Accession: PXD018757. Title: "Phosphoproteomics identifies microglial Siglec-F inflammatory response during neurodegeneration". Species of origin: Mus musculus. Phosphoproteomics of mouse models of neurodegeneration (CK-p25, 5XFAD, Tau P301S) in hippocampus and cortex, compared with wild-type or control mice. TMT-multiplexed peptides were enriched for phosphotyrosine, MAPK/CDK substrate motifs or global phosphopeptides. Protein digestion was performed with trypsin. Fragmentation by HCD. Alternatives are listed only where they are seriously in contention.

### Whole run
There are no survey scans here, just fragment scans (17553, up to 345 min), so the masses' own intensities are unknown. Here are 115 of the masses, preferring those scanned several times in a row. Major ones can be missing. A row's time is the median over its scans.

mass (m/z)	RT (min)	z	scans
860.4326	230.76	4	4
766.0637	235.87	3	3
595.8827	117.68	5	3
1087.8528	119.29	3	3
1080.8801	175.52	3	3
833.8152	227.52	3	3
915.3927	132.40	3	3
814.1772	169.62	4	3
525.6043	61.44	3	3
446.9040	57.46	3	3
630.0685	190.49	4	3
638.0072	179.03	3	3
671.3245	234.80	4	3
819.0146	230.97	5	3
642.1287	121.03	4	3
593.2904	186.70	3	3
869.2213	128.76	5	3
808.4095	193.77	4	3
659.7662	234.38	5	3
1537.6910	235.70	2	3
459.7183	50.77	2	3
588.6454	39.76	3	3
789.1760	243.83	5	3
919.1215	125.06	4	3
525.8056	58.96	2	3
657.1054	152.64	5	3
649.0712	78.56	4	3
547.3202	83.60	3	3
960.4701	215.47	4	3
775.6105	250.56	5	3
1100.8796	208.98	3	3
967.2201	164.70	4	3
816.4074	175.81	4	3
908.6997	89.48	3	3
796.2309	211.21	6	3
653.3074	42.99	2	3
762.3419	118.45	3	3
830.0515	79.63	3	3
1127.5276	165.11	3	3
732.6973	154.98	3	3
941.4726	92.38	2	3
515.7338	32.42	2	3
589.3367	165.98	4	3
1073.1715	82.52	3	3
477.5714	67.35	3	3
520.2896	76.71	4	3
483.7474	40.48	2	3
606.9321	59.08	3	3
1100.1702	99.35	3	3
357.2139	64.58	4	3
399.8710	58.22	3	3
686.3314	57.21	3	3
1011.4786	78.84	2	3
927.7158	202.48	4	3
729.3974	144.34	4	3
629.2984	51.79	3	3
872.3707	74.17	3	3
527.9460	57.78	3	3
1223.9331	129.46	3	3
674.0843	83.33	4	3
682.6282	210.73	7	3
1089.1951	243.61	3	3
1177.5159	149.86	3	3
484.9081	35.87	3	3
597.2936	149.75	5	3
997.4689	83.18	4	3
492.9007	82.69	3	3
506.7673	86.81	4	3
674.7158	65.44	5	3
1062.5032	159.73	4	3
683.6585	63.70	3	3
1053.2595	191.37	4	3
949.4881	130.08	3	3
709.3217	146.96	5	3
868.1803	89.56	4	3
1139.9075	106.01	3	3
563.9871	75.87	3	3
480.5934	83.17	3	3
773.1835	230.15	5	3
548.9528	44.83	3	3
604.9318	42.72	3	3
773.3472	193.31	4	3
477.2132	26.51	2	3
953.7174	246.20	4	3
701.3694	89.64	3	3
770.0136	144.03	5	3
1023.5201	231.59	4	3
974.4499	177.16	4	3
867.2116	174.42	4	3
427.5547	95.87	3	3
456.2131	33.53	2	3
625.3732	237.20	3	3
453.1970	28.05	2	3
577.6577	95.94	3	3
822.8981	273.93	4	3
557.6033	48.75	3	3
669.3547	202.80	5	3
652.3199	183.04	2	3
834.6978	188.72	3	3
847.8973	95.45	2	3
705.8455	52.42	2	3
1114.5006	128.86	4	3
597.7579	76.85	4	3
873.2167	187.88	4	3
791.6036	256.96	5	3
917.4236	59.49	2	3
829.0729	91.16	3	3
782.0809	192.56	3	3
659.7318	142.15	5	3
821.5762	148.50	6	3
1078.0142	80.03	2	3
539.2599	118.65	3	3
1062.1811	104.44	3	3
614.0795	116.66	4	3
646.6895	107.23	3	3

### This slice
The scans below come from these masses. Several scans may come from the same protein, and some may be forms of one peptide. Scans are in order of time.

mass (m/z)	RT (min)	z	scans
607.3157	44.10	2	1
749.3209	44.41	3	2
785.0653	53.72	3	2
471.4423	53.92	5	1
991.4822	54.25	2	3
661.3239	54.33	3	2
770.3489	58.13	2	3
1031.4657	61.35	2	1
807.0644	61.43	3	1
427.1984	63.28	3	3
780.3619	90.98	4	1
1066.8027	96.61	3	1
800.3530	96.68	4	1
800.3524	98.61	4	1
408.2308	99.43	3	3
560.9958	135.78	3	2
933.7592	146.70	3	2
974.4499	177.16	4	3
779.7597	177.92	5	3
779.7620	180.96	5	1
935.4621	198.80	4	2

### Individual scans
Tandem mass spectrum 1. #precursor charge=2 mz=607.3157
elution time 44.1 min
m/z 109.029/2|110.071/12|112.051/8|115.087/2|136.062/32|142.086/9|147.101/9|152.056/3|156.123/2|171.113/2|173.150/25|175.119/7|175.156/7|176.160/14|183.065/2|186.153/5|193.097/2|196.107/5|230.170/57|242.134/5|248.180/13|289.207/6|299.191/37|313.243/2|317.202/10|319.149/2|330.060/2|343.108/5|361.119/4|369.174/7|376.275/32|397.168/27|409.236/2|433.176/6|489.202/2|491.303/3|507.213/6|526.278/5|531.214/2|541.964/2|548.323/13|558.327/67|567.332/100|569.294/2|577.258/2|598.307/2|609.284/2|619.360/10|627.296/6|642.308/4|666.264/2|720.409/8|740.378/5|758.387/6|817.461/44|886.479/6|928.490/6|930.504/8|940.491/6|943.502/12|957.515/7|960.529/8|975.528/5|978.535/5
Peptide matches:
* (+229.16)-S(+79.97)PTAGDK(+229.16): 0.99
Fragment annotation:
  230.170 cleaved tag
  369.174 a1+
  376.275 y1+
  397.168 b1+
  409.236 y6++
  491.303 y2+
  548.323 y3+
  558.327 parent-H3PO4++
  577.258 b3-H2O+
  598.307 parent-H2O++
  619.360 y4+
  720.409 y5+
  740.378 b6-H3PO4+
  817.461 y6+

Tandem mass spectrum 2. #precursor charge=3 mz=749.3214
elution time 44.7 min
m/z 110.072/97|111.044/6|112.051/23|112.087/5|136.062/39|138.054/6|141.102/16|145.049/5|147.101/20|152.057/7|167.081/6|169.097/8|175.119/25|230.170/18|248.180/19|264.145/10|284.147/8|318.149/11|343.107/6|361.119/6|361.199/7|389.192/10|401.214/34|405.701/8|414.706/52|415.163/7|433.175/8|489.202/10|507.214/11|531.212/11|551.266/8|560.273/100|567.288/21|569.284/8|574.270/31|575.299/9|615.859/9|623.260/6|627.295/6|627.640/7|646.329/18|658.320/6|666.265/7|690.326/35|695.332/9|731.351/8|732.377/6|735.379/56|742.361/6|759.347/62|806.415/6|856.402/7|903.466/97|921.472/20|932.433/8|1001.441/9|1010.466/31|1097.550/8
Peptide matches:
* (+229.16)-GSNSDS(+79.97)PPGHPAPAPS(+79.97)PER: 0.99
Fragment annotation:
  110.072 H immonium
  112.087 R-NH3 immonium
  141.102 int. PA-CO
  169.097 int. PA
  175.119 y1+
  230.170 cleaved tag
  284.147 y5-H3PO4++
  389.192 int. PPGH
  401.214 y3+
  567.288 y5-H3PO4+
  574.270 b10-H3PO4++
  575.299 b4+
  623.260 b10++
  646.329 y13-H3PO4++
  658.320 b12-H3PO4++
  690.326 b5+
  735.379 y7-H3PO4+
  742.361 b14-H3PO4++
  759.347 b6-H3PO4+
  806.415 y8-H3PO4+
  856.402 b7-H3PO4+
  903.466 y9-H3PO4+
  1001.441 y9+
  1010.466 b9-H3PO4+
  1097.550 y11-H3PO4+

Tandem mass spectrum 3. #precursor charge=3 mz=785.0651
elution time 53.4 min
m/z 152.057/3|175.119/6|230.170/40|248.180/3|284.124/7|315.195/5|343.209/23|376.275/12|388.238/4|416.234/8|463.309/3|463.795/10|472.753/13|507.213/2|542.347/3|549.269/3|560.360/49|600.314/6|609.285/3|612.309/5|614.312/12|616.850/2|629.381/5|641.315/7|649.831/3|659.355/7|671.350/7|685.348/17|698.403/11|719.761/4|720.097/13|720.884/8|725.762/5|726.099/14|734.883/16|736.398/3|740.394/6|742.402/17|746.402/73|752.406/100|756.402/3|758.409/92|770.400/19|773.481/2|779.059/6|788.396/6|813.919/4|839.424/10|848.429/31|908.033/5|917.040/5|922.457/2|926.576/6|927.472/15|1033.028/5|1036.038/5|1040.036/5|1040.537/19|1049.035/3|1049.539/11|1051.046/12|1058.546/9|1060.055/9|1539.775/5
Peptide matches:
* (+229.16)-GEATAERPGEAAVASS(+79.97)PSK(+229.16): 0.99
Fragment annotation:
  230.170 cleaved tag
  284.124 int. PGE
  315.195 y4-H3PO4++
  376.275 y1+
  388.238 a2+
  416.234 b2+
  463.309 y2+
  472.753 b7++
  542.347 y3-H2O+
  560.360 y3+
  614.312 b10++
  629.381 y4-H3PO4+
  641.315 b11-NH3++
  649.831 b11++
  659.355 b5+
  685.348 b12++
  734.883 b13++
  752.406 parent-H3PO4+++
  770.400 b14++
  779.059 parent-H2O+++
  788.396 b6+
  813.919 b15++
  848.429 b16-H3PO4++
  927.472 b7-NH3+

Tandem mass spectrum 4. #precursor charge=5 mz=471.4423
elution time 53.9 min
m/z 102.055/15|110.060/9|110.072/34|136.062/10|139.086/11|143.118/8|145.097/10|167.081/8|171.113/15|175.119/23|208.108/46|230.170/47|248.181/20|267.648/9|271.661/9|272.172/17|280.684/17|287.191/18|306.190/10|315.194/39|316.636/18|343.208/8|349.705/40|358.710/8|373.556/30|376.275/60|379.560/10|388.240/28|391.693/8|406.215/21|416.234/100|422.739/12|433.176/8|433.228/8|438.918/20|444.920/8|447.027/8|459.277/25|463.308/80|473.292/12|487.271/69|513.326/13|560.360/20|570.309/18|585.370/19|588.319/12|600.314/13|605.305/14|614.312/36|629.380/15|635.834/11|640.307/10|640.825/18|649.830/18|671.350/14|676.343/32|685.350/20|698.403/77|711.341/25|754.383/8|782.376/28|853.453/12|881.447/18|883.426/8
Same neutral mass as scan 3, at another charge and at about the same time. The peaks in common include scan 3's b2+, b10++, b11++, b12++, y1+, y2+ and y3+.
Peptide matches:
* (+229.16)-GEATAERPGEAAVASS(+79.97)PSK(+229.16): 0.95
Fragment annotation:
  102.055 E immonium
  143.118 int. AV-CO
  171.113 int. AV
  230.170 cleaved tag
  272.172 y3-NH3++
  280.684 y3++
  287.191 b1+
  315.194 y4-H3PO4++
  358.710 y5-H3PO4++
  376.275 y1+
  388.240 a2+
  416.234 b2+
  459.277 a3+
  463.308 y2+
  487.271 b3+
  560.360 y3+
  570.309 b4-H2O+
  588.319 b4+
  605.305 b10-H2O++
  614.312 b10++
  629.380 y4-H3PO4+
  640.825 b11-H2O++
  649.830 b11++
  676.343 b12-H2O++
  685.350 b12++

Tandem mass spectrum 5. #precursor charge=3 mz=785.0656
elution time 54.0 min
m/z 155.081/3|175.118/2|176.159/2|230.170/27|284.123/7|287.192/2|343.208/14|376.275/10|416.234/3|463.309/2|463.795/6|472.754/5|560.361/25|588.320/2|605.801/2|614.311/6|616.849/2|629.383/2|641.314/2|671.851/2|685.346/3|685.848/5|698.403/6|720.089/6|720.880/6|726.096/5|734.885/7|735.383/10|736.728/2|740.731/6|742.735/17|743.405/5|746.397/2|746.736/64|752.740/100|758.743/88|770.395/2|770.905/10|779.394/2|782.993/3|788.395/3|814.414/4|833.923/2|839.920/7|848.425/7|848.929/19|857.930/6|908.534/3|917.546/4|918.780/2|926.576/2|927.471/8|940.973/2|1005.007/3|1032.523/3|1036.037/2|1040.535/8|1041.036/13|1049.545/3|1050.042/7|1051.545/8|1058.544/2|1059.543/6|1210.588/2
The same neutral mass as scan 4, at another charge and at about the same time. The peaks in common include that scan's b1+, b2+, b4+, b10++, b12++, y1+, y2+ and y3+.
Peptide matches:
* (+229.16)-GEATAERPGEAAVASS(+79.97)PSK(+229.16): 0.80
* (+229.16)-GEATAERPGEAAVAS(+79.97)SPSK(+229.16): 0.15
The doubt is over which residue is modified.
Fragment annotation, taking the likeliest candidate:
  230.170 cleaved tag
  287.192 b1+
  376.275 y1+
  416.234 b2+
  463.309 y2+
  472.754 b7++
  560.361 y3+
  588.320 b4+
  605.801 b10-NH3++
  614.311 b10++
  629.383 y4-H3PO4+
  641.314 b11-NH3++
  685.346 b12++
  734.885 b13++
  735.383 b13++ M+1
  770.395 b14++
  779.394 parent-NH3+++
  788.395 b6+
  848.425 b16-H3PO4++
  927.471 b7-NH3+
  1210.588 b10-NH3+

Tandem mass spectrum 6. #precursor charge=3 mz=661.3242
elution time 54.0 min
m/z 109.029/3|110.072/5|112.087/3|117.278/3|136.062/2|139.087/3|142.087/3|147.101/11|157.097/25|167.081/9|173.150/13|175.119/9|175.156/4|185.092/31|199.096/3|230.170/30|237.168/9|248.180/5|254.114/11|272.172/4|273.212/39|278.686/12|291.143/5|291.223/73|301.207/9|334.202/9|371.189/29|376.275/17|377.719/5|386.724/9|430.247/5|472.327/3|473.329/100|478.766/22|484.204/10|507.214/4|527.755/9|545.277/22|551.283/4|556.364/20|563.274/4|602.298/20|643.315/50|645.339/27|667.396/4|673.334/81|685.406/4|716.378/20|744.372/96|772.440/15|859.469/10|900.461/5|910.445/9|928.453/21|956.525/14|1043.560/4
Peptide matches:
* (+229.16)-AEDGAAPSPSSET(+79.97)PK(+229.16): 0.99
Fragment annotation:
  157.097 int. PS-CO
  167.081 int. PS-H2O
  185.092 int. PS
  230.170 cleaved tag
  237.168 y2++
  273.212 a1+
  278.686 y3-H3PO4++
  301.207 b1+
  376.275 y1+
  386.724 y5-H3PO4++
  430.247 b2+
  473.329 y2+
  478.766 y7-H3PO4++
  527.755 y7++
  545.277 b3+
  556.364 y3-H3PO4+
  602.298 b4+
  645.339 a5+
  673.334 b5+
  685.406 y4-H3PO4+
  716.378 a6+
  744.372 b6+
  772.440 y5-H3PO4+
  859.469 y6-H3PO4+
  900.461 a8+
  910.445 b8-H2O+
  928.453 b8+
  956.525 y7-H3PO4+
  1043.560 y8-H3PO4+

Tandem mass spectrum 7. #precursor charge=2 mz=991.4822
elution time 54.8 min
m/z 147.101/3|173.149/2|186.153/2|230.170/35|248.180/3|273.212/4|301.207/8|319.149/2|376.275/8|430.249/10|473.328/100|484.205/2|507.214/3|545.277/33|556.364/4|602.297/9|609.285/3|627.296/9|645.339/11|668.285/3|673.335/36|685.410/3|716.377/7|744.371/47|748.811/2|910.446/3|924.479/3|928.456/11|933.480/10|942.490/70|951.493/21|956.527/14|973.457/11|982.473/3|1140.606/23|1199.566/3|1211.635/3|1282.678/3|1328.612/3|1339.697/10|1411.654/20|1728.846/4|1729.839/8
The same neutral mass as scan 6, in a different charge state. The peaks in common include scan 6's b2+, b3+, b4+, b5+, b6+, b8+, y1+ and y2+.
Peptide matches:
* (+229.16)-AEDGAAPSPSSET(+79.97)PK(+229.16): 0.99
Fragment annotation:
  230.170 cleaved tag
  273.212 a1+
  301.207 b1+
  376.275 y1+
  430.249 b2+
  473.328 y2+
  545.277 b3+
  556.364 y3-H3PO4+
  602.297 b4+
  645.339 a5+
  673.335 b5+
  685.410 y4-H3PO4+
  716.377 a6+
  744.371 b6+
  910.446 b8-H2O+
  928.456 b8+
  942.490 parent-H3PO4++
  956.527 y7-H3PO4+
  982.473 parent-H2O++
  1140.606 y9-H3PO4+
  1199.566 b11+
  1211.635 y10-H3PO4+
  1282.678 y11-H3PO4+
  1328.612 b12+
  1339.697 y12-H3PO4+
  1411.654 b13-H3PO4+

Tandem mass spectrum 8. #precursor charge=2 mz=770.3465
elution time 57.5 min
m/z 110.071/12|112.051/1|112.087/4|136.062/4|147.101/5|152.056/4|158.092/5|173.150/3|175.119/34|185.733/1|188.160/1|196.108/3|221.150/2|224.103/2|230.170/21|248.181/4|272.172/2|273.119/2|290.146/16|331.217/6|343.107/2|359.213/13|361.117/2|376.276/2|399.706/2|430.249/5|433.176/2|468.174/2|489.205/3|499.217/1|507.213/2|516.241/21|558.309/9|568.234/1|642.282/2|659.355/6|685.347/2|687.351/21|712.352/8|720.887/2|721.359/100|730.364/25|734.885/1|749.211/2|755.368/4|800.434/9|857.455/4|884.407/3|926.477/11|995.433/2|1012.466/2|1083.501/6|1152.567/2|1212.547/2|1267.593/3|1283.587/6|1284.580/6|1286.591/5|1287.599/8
Peptide matches:
* (+229.16)-EAQELGS(+79.97)PEDR: 0.99
Fragment annotation:
  112.087 R-NH3 immonium
  158.092 y1-NH3+
  175.119 y1+
  230.170 cleaved tag
  273.119 y2-NH3+
  290.146 y2+
  331.217 a1+
  359.213 b1+
  430.249 b2+
  499.217 y4-NH3+
  516.241 y4+
  558.309 b3+
  642.282 y6-H3PO4+
  659.355 a4+
  687.351 b4+
  721.359 parent-H3PO4++
  755.368 y7-H3PO4+
  800.434 b5+
  857.455 b6+
  884.407 y8-H3PO4+
  926.477 b7-H3PO4+
  1012.466 y9-H3PO4+
  1083.501 y10-H3PO4+
  1152.567 b9-H3PO4+
  1267.593 b10-H3PO4+

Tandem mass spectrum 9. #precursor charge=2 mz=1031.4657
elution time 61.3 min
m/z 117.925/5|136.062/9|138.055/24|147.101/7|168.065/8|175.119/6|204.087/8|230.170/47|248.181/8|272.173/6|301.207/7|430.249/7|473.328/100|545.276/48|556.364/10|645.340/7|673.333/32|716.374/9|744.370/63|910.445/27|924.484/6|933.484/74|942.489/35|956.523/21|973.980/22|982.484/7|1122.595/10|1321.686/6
Against scan 6, this peptide measures about 79.97 Da heavier. Shared peaks include that scan's b1+, b2+, b3+, b5+, b6+ and y2+.
Peptide matches:
* (+229.16)-AEDGAAPS(+79.97)PSSET(+79.97)PK(+229.16): 0.90
Fragment annotation:
  230.170 cleaved tag
  301.207 b1+
  430.249 b2+
  473.328 y2+
  545.276 b3+
  556.364 y3-H3PO4+
  645.340 a5+
  673.333 b5+
  716.374 a6+
  744.370 b6+
  910.445 b8-H3PO4+
  956.523 y7-H3PO4+

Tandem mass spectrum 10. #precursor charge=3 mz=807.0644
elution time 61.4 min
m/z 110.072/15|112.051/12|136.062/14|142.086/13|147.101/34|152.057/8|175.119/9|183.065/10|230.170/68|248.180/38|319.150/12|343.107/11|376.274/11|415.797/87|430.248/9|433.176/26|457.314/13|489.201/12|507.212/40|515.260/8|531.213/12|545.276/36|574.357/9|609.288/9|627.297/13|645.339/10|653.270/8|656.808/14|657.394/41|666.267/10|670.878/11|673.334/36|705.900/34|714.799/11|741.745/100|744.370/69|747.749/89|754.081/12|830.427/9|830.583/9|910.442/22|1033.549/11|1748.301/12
Compared with scan 9, this peptide measures about 357.25 Da heavier. The peaks in common include that scan's b2+, b3+, b5+ and b6+. Shifted by that mass: scan 9's y2+ to 830.583 (y3+ here).
Peptide matches:
* (+229.16)-AEDGAAPS(+79.97)PSSET(+79.97)PK(+229.16)K(+229.16): 0.85
* (+229.16)-AEDGAAPS(+79.97)PS(+79.97)SETPK(+229.16)K(+229.16): 0.10
The doubt is over which residue is modified.
Fragment annotation, taking the likeliest candidate:
  230.170 cleaved tag
  376.274 y1+
  415.797 y3++
  430.248 b2+
  457.314 y4-H3PO4++
  545.276 b3+
  645.339 a5+
  657.394 y8-H3PO4++
  673.334 b5+
  744.370 b6+
  830.583 y3+
  910.442 b8-H3PO4+

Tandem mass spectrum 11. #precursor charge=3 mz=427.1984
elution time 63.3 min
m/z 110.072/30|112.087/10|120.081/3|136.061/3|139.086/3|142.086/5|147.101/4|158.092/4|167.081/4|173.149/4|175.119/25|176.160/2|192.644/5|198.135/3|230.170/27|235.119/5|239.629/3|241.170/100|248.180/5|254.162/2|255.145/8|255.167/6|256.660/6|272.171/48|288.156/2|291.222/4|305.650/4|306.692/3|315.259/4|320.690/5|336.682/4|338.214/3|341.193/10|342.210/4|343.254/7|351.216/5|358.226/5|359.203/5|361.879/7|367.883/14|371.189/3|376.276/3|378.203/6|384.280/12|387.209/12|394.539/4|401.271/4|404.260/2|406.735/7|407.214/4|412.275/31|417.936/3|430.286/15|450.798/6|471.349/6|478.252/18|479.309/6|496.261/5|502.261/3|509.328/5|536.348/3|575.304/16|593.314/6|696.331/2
Peptide matches:
* (+229.16)-LS(+79.97)PPHS(+79.97)PR: 0.99
Fragment annotation:
  110.072 H immonium
  112.087 R-NH3 immonium
  158.092 y1-NH3+
  175.119 y1+
  230.170 cleaved tag
  239.629 y4-H3PO4++
  254.162 y2-H2O+
  255.145 y2-NH3+
  272.171 y2+
  288.156 y5-H3PO4++
  315.259 a1+
  336.682 y6-H3PO4++
  341.193 y3-H3PO4+
  343.254 b1+
  394.539 parent-H3PO4+++
  412.275 b2-H3PO4+
  478.252 y4-H3PO4+
  509.328 b3-H3PO4+
  575.304 y5-H3PO4+

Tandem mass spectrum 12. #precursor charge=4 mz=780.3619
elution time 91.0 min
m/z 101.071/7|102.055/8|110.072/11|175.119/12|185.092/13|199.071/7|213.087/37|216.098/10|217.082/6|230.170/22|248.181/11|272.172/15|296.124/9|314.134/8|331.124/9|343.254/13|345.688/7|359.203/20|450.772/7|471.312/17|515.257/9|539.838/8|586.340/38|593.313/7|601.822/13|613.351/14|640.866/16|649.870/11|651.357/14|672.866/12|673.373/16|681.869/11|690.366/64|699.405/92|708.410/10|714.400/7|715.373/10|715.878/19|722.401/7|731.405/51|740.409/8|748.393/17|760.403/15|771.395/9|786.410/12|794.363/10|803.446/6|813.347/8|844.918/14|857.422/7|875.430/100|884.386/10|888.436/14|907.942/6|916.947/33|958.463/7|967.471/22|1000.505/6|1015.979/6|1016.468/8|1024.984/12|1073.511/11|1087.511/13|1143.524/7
Relative to scan 11, this peptide measures about 1838.85 Da heavier. The peaks in common include that scan's b1+, y1+ and y2+.
Peptide matches:
* (+229.16)-LQDSSDPDTGSEEEVSSRLS(+79.97)PPHSPR: 0.75
* (+229.16)-LQDSSDPDTGSEEEVSS(+79.97)RLSPPHSPR: 0.15
* (+229.16)-LQDSSDPDTGSEEEVS(+79.97)SRLSPPHSPR: 0.10
The doubt is over which residue is modified.
Fragment annotation, taking the likeliest candidate:
  101.071 Q immonium
  102.055 E immonium
  110.072 H immonium
  175.119 y1+
  185.092 int. SP
  199.071 int. DT-H2O
  213.087 int. DP
  217.082 int. DT
  230.170 cleaved tag
  272.172 y2+
  296.124 int. PDT-H2O
  314.134 int. PDT
  331.124 int. QDS
  343.254 b1+
  345.688 y6++
  359.203 y3+
  471.312 b2+
  586.340 b3+
  593.313 y5+
  601.822 y11-H3PO4++
  651.357 y12-H3PO4++
  673.373 b4+
  690.366 y6+
  715.878 y13-H3PO4++
  760.403 b5+
  844.918 y15-H3PO4++
  857.422 b6-H2O+
  875.430 b6+
  888.436 y16-H3PO4++
  916.947 y17-H3PO4++
  967.471 y18-H3PO4++
  1016.468 y18++
  1024.984 y19-H3PO4++
  1073.511 y20-H3PO4++
  1087.511 b8+

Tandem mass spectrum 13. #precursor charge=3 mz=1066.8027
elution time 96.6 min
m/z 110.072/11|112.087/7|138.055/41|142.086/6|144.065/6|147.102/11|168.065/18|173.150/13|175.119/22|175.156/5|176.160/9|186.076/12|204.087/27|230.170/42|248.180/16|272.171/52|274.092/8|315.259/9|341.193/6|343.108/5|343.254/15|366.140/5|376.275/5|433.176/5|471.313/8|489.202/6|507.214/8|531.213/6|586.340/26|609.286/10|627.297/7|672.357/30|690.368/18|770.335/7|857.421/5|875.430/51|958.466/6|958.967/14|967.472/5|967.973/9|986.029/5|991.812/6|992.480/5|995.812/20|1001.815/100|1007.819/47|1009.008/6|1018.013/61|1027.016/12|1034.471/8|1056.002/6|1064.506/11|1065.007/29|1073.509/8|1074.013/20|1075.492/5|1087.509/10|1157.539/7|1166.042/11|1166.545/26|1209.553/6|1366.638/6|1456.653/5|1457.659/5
Compared with scan 11, the neutral mass is about 1918.81 Da heavier. The peaks in common include that scan's b1+, y1+ and y2+.
Peptide matches:
* (+229.16)-LQDSSDPDTGSEEEVSSRLS(+79.97)PPHS(+79.97)PR: 0.55
* (+229.16)-LQDSSDPDTGSEEEVSS(+79.97)RLSPPHS(+79.97)PR: 0.10
* (+229.16)-LQDSSDPDTGS(+79.97)EEEVSSRLSPPHS(+79.97)PR: 0.10
* (+229.16)-LQDSSDPDTGSEEEVS(+79.97)SRLSPPHS(+79.97)PR: 0.05
The doubt is over which residue is modified.
Fragment annotation, taking the likeliest candidate:
  110.072 H immonium
  112.087 R-NH3 immonium
  175.119 y1+
  230.170 cleaved tag
  272.171 y2+
  315.259 a1+
  341.193 y3-H3PO4+
  343.254 b1+
  471.313 b2+
  586.340 b3+
  672.357 y6-H3PO4+
  770.335 y6+
  857.421 b6-H2O+
  875.430 b6+
  1087.509 b8+
  1166.042 b20-H3PO4++
  1166.545 b20-H3PO4++ M+1

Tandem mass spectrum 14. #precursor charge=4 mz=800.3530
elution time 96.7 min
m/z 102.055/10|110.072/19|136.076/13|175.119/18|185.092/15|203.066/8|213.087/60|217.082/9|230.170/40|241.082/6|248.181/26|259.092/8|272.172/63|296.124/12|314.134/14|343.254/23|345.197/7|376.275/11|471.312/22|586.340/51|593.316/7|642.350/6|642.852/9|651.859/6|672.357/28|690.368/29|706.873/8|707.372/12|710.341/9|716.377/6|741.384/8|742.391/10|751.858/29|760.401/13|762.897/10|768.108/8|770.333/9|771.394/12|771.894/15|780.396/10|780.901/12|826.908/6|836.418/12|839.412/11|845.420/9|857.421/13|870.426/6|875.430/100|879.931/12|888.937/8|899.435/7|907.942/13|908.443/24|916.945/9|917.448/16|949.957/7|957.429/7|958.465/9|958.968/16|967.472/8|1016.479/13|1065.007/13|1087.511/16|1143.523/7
Peptide matches:
* (+229.16)-LQDSSDPDT(+79.97)GSEEEVSSRLS(+79.97)PPHSPR: 0.35
* (+229.16)-LQDSSDPDTGS(+79.97)EEEVSSRLS(+79.97)PPHSPR: 0.10
* (+229.16)-LQDSSDPDT(+79.97)GSEEEVSSRLSPPHS(+79.97)PR: 0.05
* (+229.16)-LQDSSDPDT(+79.97)GSEEEVSS(+79.97)RLSPPHSPR: 0.05
The doubt is over which residue is modified.
Fragment annotation, taking the likeliest candidate:
  102.055 E immonium
  110.072 H immonium
  175.119 y1+
  185.092 int. SP
  203.066 int. DS
  213.087 int. DP
  217.082 int. SE
  230.170 cleaved tag
  241.082 int. EE-H2O
  259.092 int. EE
  272.172 y2+
  343.254 b1+
  471.312 b2+
  586.340 b3+
  593.316 y5+
  672.357 y6-H2O+
  690.368 y6+
  742.391 b5-H2O+
  760.401 b5+
  780.396 y14-H3PO4++
  780.901 y14-H3PO4++ M+1
  857.421 b6-H2O+
  875.430 b6+
  916.945 y17-H3PO4++
  917.448 y17-H3PO4++ M+1
  957.429 y17-NH3++
  1087.511 b8+

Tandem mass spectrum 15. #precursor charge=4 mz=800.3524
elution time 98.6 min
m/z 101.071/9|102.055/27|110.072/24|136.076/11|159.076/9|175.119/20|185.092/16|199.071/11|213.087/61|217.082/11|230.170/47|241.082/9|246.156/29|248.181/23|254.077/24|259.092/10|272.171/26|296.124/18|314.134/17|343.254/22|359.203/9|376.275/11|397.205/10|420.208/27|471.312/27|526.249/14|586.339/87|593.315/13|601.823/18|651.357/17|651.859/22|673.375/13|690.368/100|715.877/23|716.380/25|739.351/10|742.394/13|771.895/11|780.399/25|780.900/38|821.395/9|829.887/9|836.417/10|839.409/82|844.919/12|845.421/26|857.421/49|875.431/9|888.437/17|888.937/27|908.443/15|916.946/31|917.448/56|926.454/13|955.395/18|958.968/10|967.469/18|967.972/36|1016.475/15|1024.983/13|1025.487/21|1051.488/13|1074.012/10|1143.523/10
Relative to scan 11, the neutral mass is about 1918.81 Da heavier. The peaks in common include scan 11's b1+, y1+ and y2+.
Peptide matches:
* (+229.16)-LQDSS(+79.97)DPDTGSEEEVSSRLS(+79.97)PPHSPR: 0.70
* (+229.16)-LQDSS(+79.97)DPDTGSEEEVSS(+79.97)RLSPPHSPR: 0.15
* (+229.16)-LQDSS(+79.97)DPDTGSEEEVS(+79.97)SRLSPPHSPR: 0.10
The doubt is over which residue is modified.
Fragment annotation, taking the likeliest candidate:
  101.071 Q immonium
  102.055 E immonium
  110.072 H immonium
  159.076 int. TG
  175.119 y1+
  185.092 int. SP
  199.071 int. DT-H2O
  213.087 int. DP
  217.082 int. DT
  230.170 cleaved tag
  241.082 int. EE-H2O
  259.092 int. EE
  272.171 y2+
  296.124 int. PDT-H2O
  314.134 int. PDT
  343.254 b1+
  359.203 y3+
  471.312 b2+
  586.339 b3+
  593.315 y5+
  601.823 y11-H3PO4++
  651.357 y12-H3PO4++
  651.859 y12-H3PO4++ M+1
  673.375 b4+
  690.368 y6+
  715.877 y13-H3PO4++
  716.380 y13-H3PO4++ M+1
  742.394 b5-H3PO4+
  780.399 y14-H3PO4++
  780.900 y14-H3PO4++ M+1
  844.919 y15-H3PO4++
  857.421 b6-H3PO4+
  888.437 y16-H3PO4++
  888.937 y16-H3PO4++ M+1
  916.946 y17-H3PO4++
  917.448 y17-H3PO4++ M+1
  955.395 b6+
  967.469 y18-H3PO4++
  967.972 y18-H3PO4++ M+1
  1024.983 y19-H3PO4++
  1025.487 y19-H3PO4++ M+1

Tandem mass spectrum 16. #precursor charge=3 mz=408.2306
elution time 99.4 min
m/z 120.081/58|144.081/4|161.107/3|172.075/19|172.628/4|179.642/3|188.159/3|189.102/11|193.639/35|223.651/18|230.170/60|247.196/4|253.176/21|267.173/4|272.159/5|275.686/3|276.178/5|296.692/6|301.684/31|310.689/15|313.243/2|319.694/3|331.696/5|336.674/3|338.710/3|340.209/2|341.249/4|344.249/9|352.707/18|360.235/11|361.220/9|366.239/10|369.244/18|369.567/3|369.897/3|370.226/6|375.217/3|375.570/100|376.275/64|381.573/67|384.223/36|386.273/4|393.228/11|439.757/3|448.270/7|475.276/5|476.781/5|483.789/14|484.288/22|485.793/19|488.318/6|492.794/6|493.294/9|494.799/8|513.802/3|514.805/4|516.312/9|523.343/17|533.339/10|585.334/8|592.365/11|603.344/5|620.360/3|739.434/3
Peptide matches:
* (+229.16)-RFSSNLNR: 0.40
Fragment annotation:
  120.081 F immonium
  193.639 b1++
  230.170 cleaved tag
  267.173 b2++
  301.684 b3-H2O++
  310.689 b3++
  336.674 y6-H2O++
  386.273 b1+
  516.312 b2-NH3+
  533.339 b2+
  603.344 b3-NH3+

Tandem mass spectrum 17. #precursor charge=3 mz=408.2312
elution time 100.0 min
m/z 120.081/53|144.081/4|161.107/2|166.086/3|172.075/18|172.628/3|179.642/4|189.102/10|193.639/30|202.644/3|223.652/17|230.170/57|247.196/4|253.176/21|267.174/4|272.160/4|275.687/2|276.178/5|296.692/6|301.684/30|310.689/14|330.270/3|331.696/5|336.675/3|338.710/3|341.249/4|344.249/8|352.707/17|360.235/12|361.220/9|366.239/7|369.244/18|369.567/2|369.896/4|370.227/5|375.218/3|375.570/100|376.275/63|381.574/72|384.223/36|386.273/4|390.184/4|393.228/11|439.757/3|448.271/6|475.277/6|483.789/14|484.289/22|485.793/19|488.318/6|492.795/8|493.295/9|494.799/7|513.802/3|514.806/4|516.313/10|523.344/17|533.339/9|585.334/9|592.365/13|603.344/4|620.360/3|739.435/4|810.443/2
Peptide matches:
* (+229.16)-RFSSNLNR: 0.45
Fragment annotation:
  120.081 F immonium
  193.639 b1++
  230.170 cleaved tag
  267.174 b2++
  301.684 b3-H2O++
  310.689 b3++
  336.675 y6-H2O++
  386.273 b1+
  516.313 b2-NH3+
  533.339 b2+
  603.344 b3-NH3+

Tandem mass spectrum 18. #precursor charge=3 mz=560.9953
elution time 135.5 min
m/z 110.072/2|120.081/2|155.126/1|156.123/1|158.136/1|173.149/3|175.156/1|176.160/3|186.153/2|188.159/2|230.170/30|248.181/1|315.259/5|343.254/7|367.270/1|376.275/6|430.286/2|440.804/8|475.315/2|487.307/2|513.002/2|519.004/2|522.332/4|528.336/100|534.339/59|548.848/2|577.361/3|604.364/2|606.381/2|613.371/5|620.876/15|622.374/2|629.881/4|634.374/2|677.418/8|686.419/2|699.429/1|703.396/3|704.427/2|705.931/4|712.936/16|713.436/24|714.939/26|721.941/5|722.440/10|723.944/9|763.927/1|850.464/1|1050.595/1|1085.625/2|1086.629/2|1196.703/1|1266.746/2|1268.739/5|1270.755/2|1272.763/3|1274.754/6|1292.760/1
Peptide matches:
* (+229.16)-LSGFS(+79.97)FK(+229.16)K(+229.16): 0.99
Fragment annotation:
  120.081 F immonium
  230.170 cleaved tag
  315.259 a1+
  343.254 b1+
  367.270 y2++
  376.275 y1+
  430.286 b2+
  440.804 y3++
  475.315 y4-H3PO4++
  487.307 b3+
  528.336 parent-H3PO4+++
  548.848 y5-H3PO4++
  577.361 y6-H3PO4++
  604.364 b7-H3PO4++
  606.381 a4+
  620.876 y7-H3PO4++
  634.374 b4+
  703.396 b5-H3PO4+
  850.464 b6-H3PO4+

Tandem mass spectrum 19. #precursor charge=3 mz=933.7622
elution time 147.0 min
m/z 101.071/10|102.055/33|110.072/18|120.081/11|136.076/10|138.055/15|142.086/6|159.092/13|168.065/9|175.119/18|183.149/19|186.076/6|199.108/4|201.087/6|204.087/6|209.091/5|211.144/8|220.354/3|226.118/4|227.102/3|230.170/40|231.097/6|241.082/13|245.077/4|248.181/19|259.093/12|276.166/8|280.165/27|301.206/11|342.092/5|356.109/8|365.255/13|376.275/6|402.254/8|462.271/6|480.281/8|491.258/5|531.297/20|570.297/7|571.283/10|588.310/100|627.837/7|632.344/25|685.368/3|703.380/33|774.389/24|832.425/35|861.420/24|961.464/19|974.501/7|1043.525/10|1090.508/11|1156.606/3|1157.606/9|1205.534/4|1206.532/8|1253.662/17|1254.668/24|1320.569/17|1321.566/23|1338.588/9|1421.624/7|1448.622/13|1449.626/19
Peptide matches:
* (+229.16)-ATETAEEEDDQPLS(+79.97)LSWPTNTR: 0.99
Fragment annotation:
  101.071 Q immonium
  102.055 E immonium
  159.092 W immonium
  175.119 y1+
  183.149 int. PL-CO
  199.108 int. PT
  201.087 int. AE
  211.144 int. PL
  226.118 int. QP
  230.170 cleaved tag
  231.097 int. TE
  241.082 int. EE-H2O
  245.077 int. ED
  259.093 int. EE
  276.166 y2+
  301.206 b1+
  402.254 b2+
  491.258 y4+
  531.297 b3+
  570.297 y5-H2O+
  571.283 y5-NH3+
  588.310 y5+
  632.344 b4+
  685.368 b5-H2O+
  703.380 b5+
  774.389 y6+
  832.425 b6+
  861.420 y7+
  961.464 b7+
  974.501 y8+
  1043.525 y9-H3PO4+
  1090.508 b8+
  1156.606 y10-H3PO4+
  1205.534 b9+
  1253.662 y11-H3PO4+
  1254.668 y11-H3PO4+ M+1
  1320.569 b10+
  1321.566 b10+ M+1
  1448.622 b11+
  1449.626 b11+ M+1

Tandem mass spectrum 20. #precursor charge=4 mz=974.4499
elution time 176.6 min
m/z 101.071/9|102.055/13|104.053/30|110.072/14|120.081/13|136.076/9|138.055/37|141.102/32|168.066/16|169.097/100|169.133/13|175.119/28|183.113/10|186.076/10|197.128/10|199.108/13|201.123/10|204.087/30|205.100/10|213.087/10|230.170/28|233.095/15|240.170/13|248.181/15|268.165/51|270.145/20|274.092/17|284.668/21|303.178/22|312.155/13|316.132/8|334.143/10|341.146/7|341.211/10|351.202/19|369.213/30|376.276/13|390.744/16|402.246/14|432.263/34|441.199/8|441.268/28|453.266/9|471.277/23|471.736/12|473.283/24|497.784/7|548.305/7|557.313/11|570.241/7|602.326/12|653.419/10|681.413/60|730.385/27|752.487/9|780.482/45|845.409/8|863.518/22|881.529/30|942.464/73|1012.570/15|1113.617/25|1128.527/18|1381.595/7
Peptide matches:
* (+229.16)-GPSPLVTMTPAVPAVT(+79.97)PVDEES(+79.97)SDGEPDQEAVQR: 0.35
* (+229.16)-GPSPLVTMTPAVPAVT(+79.97)PVDEESS(+79.97)DGEPDQEAVQR: 0.30
* (+229.16)-GPSPLVTMTPAVPAVTPVDEES(+79.97)S(+79.97)DGEPDQEAVQR: 0.15
The doubt is over which residue is modified.
Fragment annotation, taking the likeliest candidate:
  101.071 Q immonium
  102.055 E immonium
  104.053 M immonium
  175.119 y1+
  230.170 cleaved tag
  268.165 int. PAV
  270.145 int. TPA
  303.178 y2+
  312.155 int. PVD
  316.132 int. TMT-H2O
  334.143 int. TMT
  341.146 int. PDQ
  369.213 int. TPAV
  402.246 y3+
  441.199 int. PVDE
  453.266 b3-H2O+
  471.277 b3+
  471.736 y8++
  473.283 y4+
  570.241 int. PVDEE
  602.326 y5+
  653.419 a5+
  681.413 b5+
  730.385 y6+
  752.487 a6+
  780.482 b6+
  845.409 y7+
  863.518 b7-H2O+
  881.529 b7+
  942.464 y8+
  1012.570 b8+
  1113.617 b9+
  1128.527 y10+

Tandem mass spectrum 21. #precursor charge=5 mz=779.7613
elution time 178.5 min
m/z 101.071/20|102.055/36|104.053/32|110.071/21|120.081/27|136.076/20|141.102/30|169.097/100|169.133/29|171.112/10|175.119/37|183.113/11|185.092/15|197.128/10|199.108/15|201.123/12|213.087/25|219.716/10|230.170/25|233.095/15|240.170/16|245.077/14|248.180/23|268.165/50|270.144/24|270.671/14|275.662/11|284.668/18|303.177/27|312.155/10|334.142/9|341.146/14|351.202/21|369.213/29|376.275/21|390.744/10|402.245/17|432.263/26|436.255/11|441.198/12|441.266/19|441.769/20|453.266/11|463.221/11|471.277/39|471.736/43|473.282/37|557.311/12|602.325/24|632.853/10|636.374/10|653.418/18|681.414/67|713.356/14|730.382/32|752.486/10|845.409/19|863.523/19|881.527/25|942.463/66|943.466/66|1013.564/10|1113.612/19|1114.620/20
Peptide matches:
* (+229.16)-GPSPLVTMTPAVPAVT(+79.97)PVDEES(+79.97)SDGEPDQEAVQR: 0.35
* (+229.16)-GPSPLVTMTPAVPAVT(+79.97)PVDEESS(+79.97)DGEPDQEAVQR: 0.30
* (+229.16)-GPSPLVTMTPAVPAVTPVDEES(+79.97)S(+79.97)DGEPDQEAVQR: 0.15
The doubt is over which residue is modified.
Fragment annotation, taking the likeliest candidate:
  101.071 Q immonium
  102.055 E immonium
  104.053 M immonium
  175.119 y1+
  230.170 cleaved tag
  268.165 int. PAV
  270.144 int. TPA
  303.177 y2+
  312.155 int. PVD
  334.142 int. TMT
  341.146 int. PDQ
  369.213 int. TPAV
  402.245 y3+
  436.255 int. PAVPA
  441.198 int. PVDE
  453.266 b3-H2O+
  463.221 y8-NH3++
  471.277 b3+
  471.736 y8++
  473.282 y4+
  602.325 y5+
  653.418 a5+
  681.414 b5+
  713.356 y6-NH3+
  730.382 y6+
  845.409 y7+
  863.523 b7-H2O+
  881.527 b7+
  942.463 y8+
  943.466 y8+ M+1
  1113.612 b9+
  1114.620 b9+ M+1

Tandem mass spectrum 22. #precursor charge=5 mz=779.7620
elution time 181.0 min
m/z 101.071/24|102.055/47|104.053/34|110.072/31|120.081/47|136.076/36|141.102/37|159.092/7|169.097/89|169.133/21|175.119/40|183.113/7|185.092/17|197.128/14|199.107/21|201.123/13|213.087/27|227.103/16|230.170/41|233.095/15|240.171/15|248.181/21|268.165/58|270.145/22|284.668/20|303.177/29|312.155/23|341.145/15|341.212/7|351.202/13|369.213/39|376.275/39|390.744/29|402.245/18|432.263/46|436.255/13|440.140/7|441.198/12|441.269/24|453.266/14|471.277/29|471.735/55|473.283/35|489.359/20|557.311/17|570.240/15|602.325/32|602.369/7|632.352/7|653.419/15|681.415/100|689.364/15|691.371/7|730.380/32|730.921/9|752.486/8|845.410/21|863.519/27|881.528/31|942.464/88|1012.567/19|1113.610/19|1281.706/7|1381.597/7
Peptide matches:
* (+229.16)-GPSPLVTMTPAVPAVT(+79.97)PVDEES(+79.97)SDGEPDQEAVQR: 0.40
* (+229.16)-GPSPLVTMTPAVPAVT(+79.97)PVDEESS(+79.97)DGEPDQEAVQR: 0.35
* (+229.16)-GPSPLVTMTPAVPAVTPVDEES(+79.97)S(+79.97)DGEPDQEAVQR: 0.15
The doubt is over which residue is modified.
Fragment annotation, taking the likeliest candidate:
  101.071 Q immonium
  102.055 E immonium
  104.053 M immonium
  175.119 y1+
  230.170 cleaved tag
  268.165 int. PAV
  270.145 int. TPA
  303.177 y2+
  312.155 int. PVD
  341.145 int. PDQ
  369.213 int. TPAV
  402.245 y3+
  436.255 int. PAVPA
  441.198 int. PVDE
  453.266 b3-H2O+
  471.277 b3+
  471.735 y8++
  473.283 y4+
  570.240 int. PVDEE
  602.325 y5+
  653.419 a5+
  681.415 b5+
  730.380 y6+
  845.410 y7+
  863.519 b7-H2O+
  881.528 b7+
  942.464 y8+
  1012.567 b8+
  1113.610 b9+
  1281.706 b11+

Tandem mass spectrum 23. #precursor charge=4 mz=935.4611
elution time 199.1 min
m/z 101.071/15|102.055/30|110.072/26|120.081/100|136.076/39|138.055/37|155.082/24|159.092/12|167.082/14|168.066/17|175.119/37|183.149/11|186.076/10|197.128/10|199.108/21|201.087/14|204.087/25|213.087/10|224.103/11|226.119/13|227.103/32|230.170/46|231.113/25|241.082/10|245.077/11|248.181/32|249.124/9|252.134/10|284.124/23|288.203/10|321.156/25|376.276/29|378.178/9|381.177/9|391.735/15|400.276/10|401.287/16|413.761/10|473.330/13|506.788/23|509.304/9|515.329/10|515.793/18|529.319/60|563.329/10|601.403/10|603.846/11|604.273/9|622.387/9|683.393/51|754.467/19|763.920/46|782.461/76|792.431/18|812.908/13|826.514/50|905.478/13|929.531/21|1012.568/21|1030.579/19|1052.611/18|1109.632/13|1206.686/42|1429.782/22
Peptide matches:
* (+229.16)-GLEPGVFTLAEEDDEPEGPPGS(+79.97)PGPEPQTVLLR: 0.99
Fragment annotation:
  101.071 Q immonium
  102.055 E immonium
  120.081 F immonium
  155.082 int. PG
  175.119 y1+
  199.108 int. EP-CO
  201.087 int. AE
  226.119 int. PQ
  227.103 int. EP
  230.170 cleaved tag
  231.113 int. FT-H2O
  245.077 int. ED
  249.124 int. FT
  252.134 int. GPP
  284.124 int. EPG
  288.203 y2+
  381.177 int. PEGP
  400.276 b2+
  401.287 y3+
  413.761 y7++
  529.319 b3+
  601.403 y5+
  603.846 y11++
  683.393 b5+
  754.467 a6+
  763.920 y15-H3PO4++
  782.461 b6+
  792.431 y16-H3PO4++
  812.908 y15++
  826.514 y7+
  905.478 y18-H3PO4++
  929.531 b7+
  1012.568 b8-H2O+
  1030.579 b8+
  1052.611 y9+
  1109.632 y10+
  1206.686 y11+
  1429.782 y14-H3PO4+

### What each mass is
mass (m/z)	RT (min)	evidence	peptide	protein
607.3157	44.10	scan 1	(+229.16)-S(+79.97)PTAGDK(+229.16)	Slc24a2
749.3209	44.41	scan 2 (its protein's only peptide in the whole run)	(+229.16)-GSNSDS(+79.97)PPGHPAPAPS(+79.97)PER	Ankrd63 (rests on one peptide)
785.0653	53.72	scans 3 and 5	(+229.16)-GEATAERPGEAAVASS(+79.97)PSK(+229.16)	Marcks
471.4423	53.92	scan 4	(+229.16)-GEATAERPGEAAVASS(+79.97)PSK(+229.16)	Marcks
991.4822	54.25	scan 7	(+229.16)-AEDGAAPSPSSET(+79.97)PK(+229.16)	Marcks
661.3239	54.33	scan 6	(+229.16)-AEDGAAPSPSSET(+79.97)PK(+229.16)	Marcks
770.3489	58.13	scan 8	(+229.16)-EAQELGS(+79.97)PEDR	Arhgef2
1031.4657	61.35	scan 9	(+229.16)-AEDGAAPS(+79.97)PSSET(+79.97)PK(+229.16)	Marcks
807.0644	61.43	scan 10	(+229.16)-AEDGAAPS(+79.97)PSSET(+79.97)PK(+229.16)K(+229.16) (site uncertain)	Marcks
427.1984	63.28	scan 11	(+229.16)-LS(+79.97)PPHS(+79.97)PR	Arhgef2
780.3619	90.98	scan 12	(+229.16)-LQDSSDPDTGSEEEVSSRLS(+79.97)PPHSPR (site uncertain)	Arhgef2
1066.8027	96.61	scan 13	(+229.16)-LQDSSDPDTGSEEEVSSRLS(+79.97)PPHS(+79.97)PR (uncertain)	Arhgef2, if the peptide is right
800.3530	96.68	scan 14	(+229.16)-LQDSSDPDT(+79.97)GSEEEVSSRLS(+79.97)PPHSPR (only a guess)	Arhgef2, if the peptide is right
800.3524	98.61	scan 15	(+229.16)-LQDSS(+79.97)DPDTGSEEEVSSRLS(+79.97)PPHSPR (site uncertain)	Arhgef2
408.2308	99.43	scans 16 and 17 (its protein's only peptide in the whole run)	(+229.16)-RFSSNLNR (only a guess)	Uncharacterized protein (Q9D3H9), if the peptide is right (rests on one peptide)
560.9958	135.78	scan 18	(+229.16)-LSGFS(+79.97)FK(+229.16)K(+229.16)	Marcks
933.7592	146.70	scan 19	(+229.16)-ATETAEEEDDQPLS(+79.97)LSWPTNTR	Slc24a2
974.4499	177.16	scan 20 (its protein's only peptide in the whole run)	(+229.16)-GPSPLVTMTPAVPAVT(+79.97)PVDEES(+79.97)SDGEPDQEAVQR (site uncertain)	Sik3 (rests on one peptide)
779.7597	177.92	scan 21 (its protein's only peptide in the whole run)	(+229.16)-GPSPLVTMTPAVPAVT(+79.97)PVDEES(+79.97)SDGEPDQEAVQR (only a guess)	Sik3, if the peptide is right (rests on one peptide)
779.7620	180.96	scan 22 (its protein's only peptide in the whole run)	(+229.16)-GPSPLVTMTPAVPAVT(+79.97)PVDEES(+79.97)SDGEPDQEAVQR (site uncertain)	Sik3 (rests on one peptide)
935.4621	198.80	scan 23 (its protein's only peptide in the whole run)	(+229.16)-GLEPGVFTLAEEDDEPEGPPGS(+79.97)PGPEPQTVLLR	Ano8 (rests on one peptide)

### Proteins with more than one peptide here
- Scans 1 and 19: 2 peptides of Sodium/potassium/calcium exchanger 2 (Slc24a2, Q8BUN9). These scans cover residues 312-318 and 452-473 of its 666 residues.
- Scans 3, 4, 5, 6, 7, 9, 10 and 18: 4 peptides of Myristoylated alanine-rich C-kinase substrate (Marcks, P26645). These scans cover residues 12-30, 131-146 and 159-166 of its 309 residues.
- Scans 8, 11, 12 and 15: 3 peptides of Rho guanine nucleotide exchange factor 2 (Arhgef2, Q60875). These scans cover residues 925-961 of its 985 residues. Scans 13 and 14 may belong here too.